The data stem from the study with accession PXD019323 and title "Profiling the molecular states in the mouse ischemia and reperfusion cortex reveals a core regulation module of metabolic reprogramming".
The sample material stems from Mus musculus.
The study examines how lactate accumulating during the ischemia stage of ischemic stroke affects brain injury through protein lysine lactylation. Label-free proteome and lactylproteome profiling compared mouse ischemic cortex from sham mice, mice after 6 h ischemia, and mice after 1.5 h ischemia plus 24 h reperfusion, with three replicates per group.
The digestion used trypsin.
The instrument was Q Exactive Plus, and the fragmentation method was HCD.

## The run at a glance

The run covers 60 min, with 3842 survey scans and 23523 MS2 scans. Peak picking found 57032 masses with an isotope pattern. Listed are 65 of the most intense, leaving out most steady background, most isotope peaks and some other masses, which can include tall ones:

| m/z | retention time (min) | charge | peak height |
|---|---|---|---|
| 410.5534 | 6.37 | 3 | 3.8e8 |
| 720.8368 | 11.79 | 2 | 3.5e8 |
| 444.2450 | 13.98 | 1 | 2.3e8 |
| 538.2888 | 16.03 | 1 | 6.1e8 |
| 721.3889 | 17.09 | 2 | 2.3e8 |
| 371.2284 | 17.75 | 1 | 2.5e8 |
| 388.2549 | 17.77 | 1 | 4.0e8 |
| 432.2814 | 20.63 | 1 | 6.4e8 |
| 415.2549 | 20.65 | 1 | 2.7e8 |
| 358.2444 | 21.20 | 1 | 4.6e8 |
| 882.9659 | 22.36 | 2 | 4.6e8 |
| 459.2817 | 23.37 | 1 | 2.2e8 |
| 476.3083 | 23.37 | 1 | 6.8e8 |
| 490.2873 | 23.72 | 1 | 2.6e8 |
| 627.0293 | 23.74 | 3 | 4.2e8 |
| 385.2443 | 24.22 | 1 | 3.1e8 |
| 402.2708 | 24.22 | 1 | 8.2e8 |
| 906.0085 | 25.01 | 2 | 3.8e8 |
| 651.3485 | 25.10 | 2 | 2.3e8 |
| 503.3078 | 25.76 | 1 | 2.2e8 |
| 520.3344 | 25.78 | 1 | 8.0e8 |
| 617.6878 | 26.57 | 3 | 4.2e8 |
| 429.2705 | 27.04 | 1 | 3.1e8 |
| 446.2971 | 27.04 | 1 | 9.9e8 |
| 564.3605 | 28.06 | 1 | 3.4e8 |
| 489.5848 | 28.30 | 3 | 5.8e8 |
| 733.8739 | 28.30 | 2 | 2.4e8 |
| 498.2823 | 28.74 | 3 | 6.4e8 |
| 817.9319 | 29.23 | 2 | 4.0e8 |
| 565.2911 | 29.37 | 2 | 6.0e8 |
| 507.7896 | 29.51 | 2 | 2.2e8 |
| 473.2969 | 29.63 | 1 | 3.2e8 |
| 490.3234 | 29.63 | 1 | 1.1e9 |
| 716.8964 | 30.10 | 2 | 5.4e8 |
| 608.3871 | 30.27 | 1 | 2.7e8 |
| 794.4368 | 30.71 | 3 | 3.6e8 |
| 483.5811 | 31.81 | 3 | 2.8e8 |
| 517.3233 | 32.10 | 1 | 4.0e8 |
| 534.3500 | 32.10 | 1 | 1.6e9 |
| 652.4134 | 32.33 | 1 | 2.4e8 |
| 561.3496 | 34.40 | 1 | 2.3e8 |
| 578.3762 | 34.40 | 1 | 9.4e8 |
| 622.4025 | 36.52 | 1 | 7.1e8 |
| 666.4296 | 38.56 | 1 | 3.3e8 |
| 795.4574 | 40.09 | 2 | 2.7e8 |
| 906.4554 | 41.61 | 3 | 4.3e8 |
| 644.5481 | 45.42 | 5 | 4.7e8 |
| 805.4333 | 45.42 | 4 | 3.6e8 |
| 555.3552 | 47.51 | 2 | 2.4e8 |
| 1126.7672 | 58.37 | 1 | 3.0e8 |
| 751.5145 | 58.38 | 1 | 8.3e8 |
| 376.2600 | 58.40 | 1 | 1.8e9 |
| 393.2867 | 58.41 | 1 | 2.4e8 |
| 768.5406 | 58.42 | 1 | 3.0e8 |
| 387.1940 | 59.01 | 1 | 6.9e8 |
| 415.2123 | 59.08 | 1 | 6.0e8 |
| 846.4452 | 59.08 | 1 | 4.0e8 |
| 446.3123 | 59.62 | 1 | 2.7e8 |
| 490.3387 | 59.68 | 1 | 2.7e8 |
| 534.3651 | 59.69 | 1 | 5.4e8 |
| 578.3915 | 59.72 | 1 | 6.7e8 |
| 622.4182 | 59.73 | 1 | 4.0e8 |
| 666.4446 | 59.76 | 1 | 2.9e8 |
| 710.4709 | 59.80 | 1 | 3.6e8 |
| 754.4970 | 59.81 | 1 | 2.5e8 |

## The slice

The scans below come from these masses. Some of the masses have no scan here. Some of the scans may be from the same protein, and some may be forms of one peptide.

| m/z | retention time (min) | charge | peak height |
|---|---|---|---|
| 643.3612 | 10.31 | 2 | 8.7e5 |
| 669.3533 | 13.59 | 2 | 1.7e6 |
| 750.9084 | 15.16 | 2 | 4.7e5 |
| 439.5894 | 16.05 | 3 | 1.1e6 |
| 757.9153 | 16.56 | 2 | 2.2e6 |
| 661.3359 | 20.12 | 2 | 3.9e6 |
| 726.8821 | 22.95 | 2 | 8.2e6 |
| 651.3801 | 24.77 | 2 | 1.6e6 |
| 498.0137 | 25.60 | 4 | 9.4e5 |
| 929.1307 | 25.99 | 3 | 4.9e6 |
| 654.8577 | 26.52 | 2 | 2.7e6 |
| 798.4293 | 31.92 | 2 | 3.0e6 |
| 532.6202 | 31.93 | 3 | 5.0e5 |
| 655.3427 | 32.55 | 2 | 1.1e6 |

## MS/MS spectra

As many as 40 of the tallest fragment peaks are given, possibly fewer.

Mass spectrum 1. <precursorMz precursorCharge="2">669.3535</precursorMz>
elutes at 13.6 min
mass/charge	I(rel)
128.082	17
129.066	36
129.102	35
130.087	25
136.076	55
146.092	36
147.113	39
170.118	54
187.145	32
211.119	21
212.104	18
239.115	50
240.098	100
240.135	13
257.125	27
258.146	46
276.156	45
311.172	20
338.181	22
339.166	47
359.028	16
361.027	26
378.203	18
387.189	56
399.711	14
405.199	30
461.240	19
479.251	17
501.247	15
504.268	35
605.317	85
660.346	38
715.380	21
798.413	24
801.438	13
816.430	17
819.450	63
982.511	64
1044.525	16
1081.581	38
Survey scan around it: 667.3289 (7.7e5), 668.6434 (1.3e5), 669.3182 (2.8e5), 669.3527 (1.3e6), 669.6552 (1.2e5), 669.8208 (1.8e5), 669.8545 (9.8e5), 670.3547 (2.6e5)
Assignment: QQVYK(hib)TVEEK, 0.90
Protein: Trifunctional enzyme subunit alpha, mitochondrial (Hadha, Q8BMS1)
Interpreted peaks: b2-NH3 = 240.10; y5 = 605.32; y7 = 982.51; y6 = 819.45; y3-H2O = 387.19; imm. Y = 136.08; b2-H2O = 239.12; b3-NH3 = 339.17; y2-H2O = 258.15; y2 = 276.16; y1 = 147.11; precursor-H2O 2+ = 660.35; y8 = 1081.58; y1-H2O = 129.10; y4 = 504.27; y3 = 405.20; b2 = 257.13; y1-NH3 = 130.09; b3-H2O = 338.18; b5-H2O = 715.38; int. YK(hib)T-H2O = 461.24; int. YK(hib) = 378.20; int. YK(hib)T = 479.25; b6-H2O = 816.43; b4-H2O = 501.25; y6-H2O = 801.44

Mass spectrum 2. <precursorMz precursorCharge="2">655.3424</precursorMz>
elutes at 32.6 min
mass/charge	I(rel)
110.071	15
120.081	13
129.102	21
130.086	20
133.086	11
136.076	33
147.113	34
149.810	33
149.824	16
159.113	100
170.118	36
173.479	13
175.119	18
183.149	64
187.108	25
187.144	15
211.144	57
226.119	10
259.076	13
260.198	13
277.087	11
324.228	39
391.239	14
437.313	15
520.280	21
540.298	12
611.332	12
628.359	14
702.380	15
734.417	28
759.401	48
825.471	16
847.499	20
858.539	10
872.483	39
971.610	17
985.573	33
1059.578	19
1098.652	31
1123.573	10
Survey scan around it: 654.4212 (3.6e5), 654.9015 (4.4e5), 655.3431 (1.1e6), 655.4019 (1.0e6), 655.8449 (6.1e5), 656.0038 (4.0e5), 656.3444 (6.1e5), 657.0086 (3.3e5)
Assignment: SVEM(ox)LK(hib)EMIK, 0.90
Protein: Pyruvate kinase PKM (Pkm, P52480)
Interpreted peaks: a2 = 159.11; y1 = 147.11; y5 = 734.42; b2 = 187.11; y1-H2O = 129.10; y4 = 520.28; y1-NH3 = 130.09; y6 = 847.50; y8-CH4SO = 1059.58; y3 = 391.24; y2 = 260.20; y8 = 1123.57

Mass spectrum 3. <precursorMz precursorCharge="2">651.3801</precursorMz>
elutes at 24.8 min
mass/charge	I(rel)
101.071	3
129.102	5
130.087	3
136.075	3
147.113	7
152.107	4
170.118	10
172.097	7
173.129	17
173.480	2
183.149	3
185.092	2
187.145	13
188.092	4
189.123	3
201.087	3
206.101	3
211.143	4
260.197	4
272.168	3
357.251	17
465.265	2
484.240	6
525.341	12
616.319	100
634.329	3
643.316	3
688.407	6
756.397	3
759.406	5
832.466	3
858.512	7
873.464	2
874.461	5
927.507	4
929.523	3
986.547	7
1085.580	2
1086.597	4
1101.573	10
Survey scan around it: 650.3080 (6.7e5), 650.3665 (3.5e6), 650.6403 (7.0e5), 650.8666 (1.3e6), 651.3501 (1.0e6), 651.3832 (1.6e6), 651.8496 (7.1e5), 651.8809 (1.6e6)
Assignment: QTK(hib)GLYPAPLK, 0.90
Protein: Trifunctional enzyme subunit alpha, mitochondrial (Hadha, Q8BMS1)
Interpreted peaks: y3 = 357.25; y5 = 525.34; y8 = 858.51; y1 = 147.11; b4-NH3 = 484.24; y6 = 688.41; y1-H2O = 129.10; b6-H2O = 759.41; b7 = 874.46; y2 = 260.20; y1-NH3 = 130.09; a1 = 101.07; imm. Y = 136.08

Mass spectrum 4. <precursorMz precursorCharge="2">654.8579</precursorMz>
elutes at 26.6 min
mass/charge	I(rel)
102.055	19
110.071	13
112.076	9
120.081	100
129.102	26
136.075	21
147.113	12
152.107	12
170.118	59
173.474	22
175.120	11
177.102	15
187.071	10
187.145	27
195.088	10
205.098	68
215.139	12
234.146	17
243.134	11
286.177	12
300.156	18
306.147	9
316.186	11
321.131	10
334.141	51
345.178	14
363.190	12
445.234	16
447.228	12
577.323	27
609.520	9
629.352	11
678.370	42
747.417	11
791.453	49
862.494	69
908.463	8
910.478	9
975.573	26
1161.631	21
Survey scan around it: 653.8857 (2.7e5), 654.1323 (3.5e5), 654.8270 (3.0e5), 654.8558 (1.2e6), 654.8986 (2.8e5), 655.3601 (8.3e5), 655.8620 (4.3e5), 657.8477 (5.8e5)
Assignment: FGELALTK(hib)ESK, 0.90
Protein: Trifunctional enzyme subunit alpha, mitochondrial (Hadha, Q8BMS1)
Interpreted peaks: imm. F = 120.08; y7 = 862.49; b2 = 205.10; b3 = 334.14; y6 = 791.45; y5 = 678.37; int. LT-CO = 187.15; y4 = 577.32; y8 = 975.57; y1-H2O = 129.10; y10 = 1161.63; imm. E = 102.06; int. GEL = 300.16; y2 = 234.15; int. TK(hib)E = 445.23; a2 = 177.10; y3-H2O = 345.18; int. ALT = 286.18; b4 = 447.23; int. LT = 215.14; y3 = 363.19; y1 = 147.11; int. TK(hib) = 316.19; int. EL = 243.13; int. GE = 187.07; a3 = 306.15

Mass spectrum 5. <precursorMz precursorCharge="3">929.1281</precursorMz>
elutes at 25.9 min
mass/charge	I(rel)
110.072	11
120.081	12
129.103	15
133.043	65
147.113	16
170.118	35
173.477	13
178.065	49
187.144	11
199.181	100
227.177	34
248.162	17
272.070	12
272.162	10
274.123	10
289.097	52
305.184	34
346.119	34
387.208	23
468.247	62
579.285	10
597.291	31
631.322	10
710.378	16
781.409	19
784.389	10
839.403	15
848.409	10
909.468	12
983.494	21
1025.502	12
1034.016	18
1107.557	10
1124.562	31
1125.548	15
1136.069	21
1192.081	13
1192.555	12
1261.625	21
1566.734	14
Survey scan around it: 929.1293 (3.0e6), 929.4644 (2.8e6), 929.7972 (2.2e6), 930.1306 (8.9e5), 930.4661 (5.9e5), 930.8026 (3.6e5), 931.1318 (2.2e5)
Assignment: IIC(cam)QGFTGK(hib)QGTFHSQQALEYGTK, 0.90
Protein: Succinate--CoA ligase [ADP/GDP-forming] subunit alpha, mitochondrial (Suclg1, Q9WUM5)
Interpreted peaks: a2 = 199.18; imm. C(cam) = 133.04; y4 = 468.25; int. C(cam)Q = 289.10; y3 = 305.18; int. C(cam)QG = 346.12; b2 = 227.18; y10 = 1124.56; y5 = 597.29; b3 = 387.21; y11 = 1261.63; y20 2+ = 1136.07; y17 2+ = 983.49; y7 = 781.41; y18 2+ = 1034.02; y2 = 248.16; y1 = 147.11; y6 = 710.38; y15-NH3 2+ = 839.40; y1-H2O = 129.10; y8 = 909.47; imm. F = 120.08; y18-NH3 2+ = 1025.50; imm. H = 110.07; int. IC(cam) = 274.12; y19 2+ = 1107.56; y11 2+ = 631.32; y5-H2O = 579.29; int. GK(hib) = 272.16

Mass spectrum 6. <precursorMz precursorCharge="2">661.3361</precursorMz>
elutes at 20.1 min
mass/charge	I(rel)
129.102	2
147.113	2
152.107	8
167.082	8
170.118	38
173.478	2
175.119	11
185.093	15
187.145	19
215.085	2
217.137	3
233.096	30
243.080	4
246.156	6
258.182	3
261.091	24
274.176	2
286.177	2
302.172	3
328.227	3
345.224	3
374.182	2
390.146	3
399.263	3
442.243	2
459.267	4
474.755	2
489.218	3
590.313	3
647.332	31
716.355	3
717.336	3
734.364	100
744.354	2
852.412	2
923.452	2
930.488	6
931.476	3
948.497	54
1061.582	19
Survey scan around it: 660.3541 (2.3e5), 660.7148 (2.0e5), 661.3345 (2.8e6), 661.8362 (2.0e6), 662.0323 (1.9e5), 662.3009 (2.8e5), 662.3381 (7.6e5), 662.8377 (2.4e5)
Assignment: EMIK(hib)SGMNVAR, 0.90
Protein: Pyruvate kinase PKM (Pkm, P52480)
Interpreted peaks: y7 = 734.36; y8 = 948.50; y6 = 647.33; a2 = 233.10; b2 = 261.09; y9 = 1061.58; y1 = 175.12; y2 = 246.16; y8-H2O = 930.49; y4 = 459.27; b2-H2O = 243.08; y5 = 590.31; int. K(hib)S = 302.17; y8-NH3 = 931.48; y7-NH3 = 717.34; y3 = 345.22; y7-H2O = 716.36; int. SGMN = 390.15; y8 2+ = 474.76; int. K(hib)S-CO = 274.18; y4-NH3 = 442.24; b3 = 374.18

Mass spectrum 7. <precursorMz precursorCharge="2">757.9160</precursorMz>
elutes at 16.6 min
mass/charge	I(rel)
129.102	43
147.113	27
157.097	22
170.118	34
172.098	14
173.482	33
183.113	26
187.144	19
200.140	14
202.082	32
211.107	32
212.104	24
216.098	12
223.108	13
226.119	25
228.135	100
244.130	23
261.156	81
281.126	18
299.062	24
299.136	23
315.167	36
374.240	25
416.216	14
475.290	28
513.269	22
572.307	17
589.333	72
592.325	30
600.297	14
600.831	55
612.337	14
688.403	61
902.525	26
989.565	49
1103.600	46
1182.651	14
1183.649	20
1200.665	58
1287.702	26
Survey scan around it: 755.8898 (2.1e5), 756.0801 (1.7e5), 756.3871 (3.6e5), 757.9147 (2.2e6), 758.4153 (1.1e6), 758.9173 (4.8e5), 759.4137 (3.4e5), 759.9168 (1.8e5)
Assignment: INSPNSK(hib)VNTLNK, 0.90
Protein: Trifunctional enzyme subunit alpha, mitochondrial (Hadha, Q8BMS1)
Interpreted peaks: b2 = 228.14; y2 = 261.16; y5 = 589.33; y6 = 688.40; y10 = 1200.67; y10 2+ = 600.83; y8 = 989.57; y9 = 1103.60; y1-H2O = 129.10; b3 = 315.17; int. NS = 202.08; b2-NH3 = 211.11; y10-NH3 2+ = 592.33; y4 = 475.29; y1 = 147.11; y7 = 902.53; y11 = 1287.70; y3 = 374.24; int. PN = 212.10; int. NSP = 299.14; y2-NH3 = 244.13; int. PNSK(hib) = 513.27; y10-NH3 = 1183.65; int. NSP-H2O = 281.13; y5-NH3 = 572.31; int. NSK(hib) = 416.22; int. PNSK(hib)V = 612.34; a2 = 200.14; y10-H2O = 1182.65; int. NT = 216.10

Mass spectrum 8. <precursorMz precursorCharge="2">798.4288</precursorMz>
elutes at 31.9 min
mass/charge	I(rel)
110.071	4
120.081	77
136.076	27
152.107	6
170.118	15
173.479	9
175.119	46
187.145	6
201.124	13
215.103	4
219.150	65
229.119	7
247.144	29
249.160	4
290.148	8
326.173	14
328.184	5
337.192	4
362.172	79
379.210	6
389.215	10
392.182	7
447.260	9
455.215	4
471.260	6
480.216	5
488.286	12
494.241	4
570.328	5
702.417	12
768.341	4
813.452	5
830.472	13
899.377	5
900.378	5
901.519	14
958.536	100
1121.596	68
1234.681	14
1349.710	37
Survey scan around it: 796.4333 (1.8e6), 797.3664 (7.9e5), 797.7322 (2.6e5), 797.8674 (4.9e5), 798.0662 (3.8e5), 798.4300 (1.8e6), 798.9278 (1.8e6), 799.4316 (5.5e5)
Assignment: FVDLYGAQK(hib)VVDR, 0.90
Protein: Trifunctional enzyme subunit alpha, mitochondrial (Hadha, Q8BMS1)
Interpreted peaks: y8 = 958.54; b3 = 362.17; imm. F = 120.08; y9 = 1121.60; a2 = 219.15; y1 = 175.12; y11 = 1349.71; b2 = 247.14; imm. Y = 136.08; y10 = 1234.68; y7 = 901.52; int. DL-CO = 201.12; y6 = 830.47; y5 = 702.42; y4 = 488.29; y3 = 389.22; y2 = 290.15; int. DLY = 392.18; int. DL = 229.12; y4-NH3 = 471.26; y6-NH3 = 813.45; int. VD = 215.10

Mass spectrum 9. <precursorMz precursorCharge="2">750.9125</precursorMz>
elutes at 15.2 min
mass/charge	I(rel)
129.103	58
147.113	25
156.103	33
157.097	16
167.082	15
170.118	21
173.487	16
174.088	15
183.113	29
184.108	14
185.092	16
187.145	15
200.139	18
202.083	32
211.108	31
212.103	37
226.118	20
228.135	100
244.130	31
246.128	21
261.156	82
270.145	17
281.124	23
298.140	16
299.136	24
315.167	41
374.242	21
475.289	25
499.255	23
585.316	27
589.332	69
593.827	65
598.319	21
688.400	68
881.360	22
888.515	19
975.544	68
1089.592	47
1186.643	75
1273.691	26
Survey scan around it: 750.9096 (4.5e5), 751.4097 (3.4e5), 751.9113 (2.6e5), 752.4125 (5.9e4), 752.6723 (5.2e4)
Relative to scan 7, this peptide measures about 14.01 Da lighter. Shared peaks include scan 7's b2, b3, y1, y2, y3, y4, y5 and y6. Moved by the same mass, divided by the ion's charge: scan 7's y7 to 888.52, y8 to 975.54, y9 to 1089.59, y10 to 1186.64, y10 2+ to 593.83.
Assignment: INSPNSK(lac)VNTLNK, 0.90
Protein: Trifunctional enzyme subunit alpha, mitochondrial (Hadha, Q8BMS1)
Interpreted peaks: b2 = 228.14; y2 = 261.16; y10 = 1186.64; y5 = 589.33; y6 = 688.40; y8 = 975.54; y10 2+ = 593.83; y1-H2O = 129.10; y9 = 1089.59; b3 = 315.17; int. PN = 212.10; int. NS = 202.08; y2-NH3 = 244.13; b2-NH3 = 211.11; y10-NH3 2+ = 585.32; y1 = 147.11; y4 = 475.29; int. NSP = 299.14; int. PNSK(lac) = 499.26; int. NSP-H2O = 281.12; int. PNSK(lac)V = 598.32; y3 = 374.24; y7 = 888.52; a2 = 200.14; b3-NH3 = 298.14; int. SP-CO = 157.10; int. SP = 185.09; int. SP-H2O = 167.08; int. NS-CO = 174.09; int. PN-CO = 184.11

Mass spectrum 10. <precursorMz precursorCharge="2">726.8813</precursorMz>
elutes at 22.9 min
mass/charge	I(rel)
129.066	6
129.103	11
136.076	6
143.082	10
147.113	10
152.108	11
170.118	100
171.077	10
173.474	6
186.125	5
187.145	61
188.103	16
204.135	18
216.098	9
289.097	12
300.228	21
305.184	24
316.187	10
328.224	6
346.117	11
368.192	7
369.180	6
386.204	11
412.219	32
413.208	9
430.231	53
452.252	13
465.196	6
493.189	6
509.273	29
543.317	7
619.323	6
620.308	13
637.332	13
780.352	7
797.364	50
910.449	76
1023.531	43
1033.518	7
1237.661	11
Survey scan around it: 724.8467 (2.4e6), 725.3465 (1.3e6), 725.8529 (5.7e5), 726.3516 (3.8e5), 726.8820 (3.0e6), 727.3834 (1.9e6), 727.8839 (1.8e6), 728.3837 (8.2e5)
Assignment: NTK(hib)IIC(cam)QGFTGK, 0.90
Protein: Succinate--CoA ligase [ADP/GDP-forming] subunit alpha, mitochondrial (Suclg1, Q9WUM5)
Interpreted peaks: y8 = 910.45; b3 = 430.23; y7 = 797.36; y9 = 1023.53; b3-H2O = 412.22; y5 = 509.27; y3 = 305.18; int. K(hib)I-CO = 300.23; y2 = 204.14; a2 = 188.10; y6-NH3 = 620.31; y4 = 452.25; y6 = 637.33; int. C(cam)Q = 289.10; y1-H2O = 129.10; int. C(cam)QG = 346.12; y10 = 1237.66; int. TK(hib) = 316.19; y1 = 147.11; b3-NH3 = 413.21; b2 = 216.10; b4 = 543.32; int. C(cam)QGF = 493.19; int. K(hib)I = 328.22; y2-H2O = 186.13

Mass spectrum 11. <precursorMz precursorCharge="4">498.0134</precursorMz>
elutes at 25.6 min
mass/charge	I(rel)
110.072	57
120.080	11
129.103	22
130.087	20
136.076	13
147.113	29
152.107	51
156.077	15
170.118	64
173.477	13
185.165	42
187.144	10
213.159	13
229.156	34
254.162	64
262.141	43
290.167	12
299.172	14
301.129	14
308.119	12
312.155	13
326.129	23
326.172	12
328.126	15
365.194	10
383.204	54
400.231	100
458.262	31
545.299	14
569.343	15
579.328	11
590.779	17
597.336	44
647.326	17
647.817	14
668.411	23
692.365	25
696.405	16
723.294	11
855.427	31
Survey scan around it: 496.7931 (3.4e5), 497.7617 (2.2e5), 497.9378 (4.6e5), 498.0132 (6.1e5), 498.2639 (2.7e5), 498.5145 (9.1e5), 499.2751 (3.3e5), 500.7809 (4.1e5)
Assignment: RPEK(hib)VIGMHYFSPVDK, 0.90
Protein: Trifunctional enzyme subunit alpha, mitochondrial (Hadha, Q8BMS1)
Interpreted peaks: b2 = 254.16; imm. H = 110.07; b3 = 383.20; b4 = 597.34; y2 = 262.14; int. VI-CO = 185.17; y7 = 855.43; y4 = 458.26; y1 = 147.11; y6 = 692.37; a5 = 668.41; int. GMH = 326.13; y1-H2O = 129.10; y1-NH3 = 130.09; y11 2+ = 647.33; y10 2+ = 590.78; b5 = 696.41; a4 = 569.34; b4 2+ = 299.17; y5 = 545.30; int. HY = 301.13; imm. Y = 136.08; int. VI = 213.16; int. PVD = 312.16; b4-H2O 2+ = 290.17; imm. F = 120.08; b4-H2O = 579.33; b3-H2O = 365.19

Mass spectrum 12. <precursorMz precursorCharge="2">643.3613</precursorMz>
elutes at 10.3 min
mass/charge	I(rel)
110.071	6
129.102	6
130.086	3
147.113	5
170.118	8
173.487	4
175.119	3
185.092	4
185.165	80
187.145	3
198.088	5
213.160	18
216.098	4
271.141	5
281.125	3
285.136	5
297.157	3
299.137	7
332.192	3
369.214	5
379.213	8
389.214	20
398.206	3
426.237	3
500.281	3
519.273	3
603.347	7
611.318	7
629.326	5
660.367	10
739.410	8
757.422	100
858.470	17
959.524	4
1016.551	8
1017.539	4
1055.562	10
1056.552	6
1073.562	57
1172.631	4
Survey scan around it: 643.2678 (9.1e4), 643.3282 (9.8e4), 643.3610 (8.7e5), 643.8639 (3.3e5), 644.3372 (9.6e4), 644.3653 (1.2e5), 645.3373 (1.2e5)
Assignment: LVGGTTPGK(hib)GGQK, 0.90
Protein: Succinate--CoA ligase [ADP/GDP-forming] subunit alpha, mitochondrial (Suclg1, Q9WUM5)
Interpreted peaks: y7 = 757.42; a2 = 185.17; y11 = 1073.56; y4 = 389.21; b2 = 213.16; y8 = 858.47; y6 = 660.37; y7 2+ = 379.21; int. PGK(hib)GGQ = 611.32; y5 = 603.35; y1-H2O = 129.10; int. PGK(hib) = 369.21; int. GGT-H2O = 198.09; y1 = 147.11; y12 = 1172.63; y9 = 959.52; int. GGT = 216.10; y1-NH3 = 130.09; int. PGK(hib)G = 426.24; y3 = 332.19

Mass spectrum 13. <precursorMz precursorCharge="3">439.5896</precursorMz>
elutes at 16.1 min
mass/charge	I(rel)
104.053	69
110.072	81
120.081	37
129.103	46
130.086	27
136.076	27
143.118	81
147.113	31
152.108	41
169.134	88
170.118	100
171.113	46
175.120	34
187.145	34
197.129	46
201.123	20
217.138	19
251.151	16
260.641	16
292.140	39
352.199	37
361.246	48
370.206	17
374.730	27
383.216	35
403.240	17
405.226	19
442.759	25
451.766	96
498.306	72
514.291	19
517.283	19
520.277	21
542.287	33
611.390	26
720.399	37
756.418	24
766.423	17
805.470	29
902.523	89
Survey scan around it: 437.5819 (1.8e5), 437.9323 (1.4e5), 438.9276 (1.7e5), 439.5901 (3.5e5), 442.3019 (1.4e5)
Assignment: IGIMPGHIHK(hib)K, 0.90
Protein: Succinate--CoA ligase [ADP/GDP-forming] subunit alpha, mitochondrial (Suclg1, Q9WUM5)
Interpreted peaks: y7 2+ = 451.77; y7 = 902.52; imm. H = 110.07; a2 = 143.12; y3 = 498.31; imm. M = 104.05; y2 = 361.25; b2 = 171.11; y1-H2O = 129.10; int. PGH = 292.14; int. HK(hib) = 352.20; int. PGHIH = 542.29; y1 = 147.11; y6 = 805.47; y5 2+ = 374.73; y1-NH3 = 130.09; y4 = 611.39; int. PGHIHK(hib) = 756.42; y8 2+ = 517.28; int. PGHI = 405.23; y6 2+ = 403.24; int. HI = 251.15

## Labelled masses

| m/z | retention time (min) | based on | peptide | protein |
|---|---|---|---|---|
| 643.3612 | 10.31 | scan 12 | LVGGTTPGK(hib)GGQK | Suclg1 |
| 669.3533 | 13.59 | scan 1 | QQVYK(hib)TVEEK | Hadha |
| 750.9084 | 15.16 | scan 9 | INSPNSK(lac)VNTLNK | Hadha |
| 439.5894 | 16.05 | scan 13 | IGIMPGHIHK(hib)K | Suclg1 |
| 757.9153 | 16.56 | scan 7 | INSPNSK(hib)VNTLNK | Hadha |
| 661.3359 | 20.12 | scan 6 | EMIK(hib)SGMNVAR | Pkm |
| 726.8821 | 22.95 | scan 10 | NTK(hib)IIC(cam)QGFTGK | Suclg1 |
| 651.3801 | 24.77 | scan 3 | QTK(hib)GLYPAPLK | Hadha |
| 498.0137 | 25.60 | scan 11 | RPEK(hib)VIGMHYFSPVDK | Hadha |
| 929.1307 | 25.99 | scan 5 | IIC(cam)QGFTGK(hib)QGTFHSQQALEYGTK | Suclg1 |
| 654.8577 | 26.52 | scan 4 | FGELALTK(hib)ESK | Hadha |
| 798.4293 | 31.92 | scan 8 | FVDLYGAQK(hib)VVDR | Hadha |
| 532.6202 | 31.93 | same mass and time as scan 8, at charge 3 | FVDLYGAQK(hib)VVDR | Hadha |
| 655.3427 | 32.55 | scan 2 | SVEM(ox)LK(hib)EMIK | Pkm |

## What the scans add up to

- Scans 1, 3, 4, 7, 8, 9 and 11: 6 peptides of Trifunctional enzyme subunit alpha, mitochondrial (Hadha, Q8BMS1). These scans cover residues 54-66, 280-289, 293-303, 327-337, 490-505 and 720-732 of its 763 residues.
- Scans 2 and 6: 2 peptides of Pyruvate kinase PKM (Pkm, P52480). These scans cover residues 57-73 of its 531 residues.
- Scans 5, 10, 12 and 13: 4 peptides of Succinate--CoA ligase [ADP/GDP-forming] subunit alpha, mitochondrial (Suclg1, Q9WUM5). These scans cover residues 55-94 and 183-193 of its 346 residues.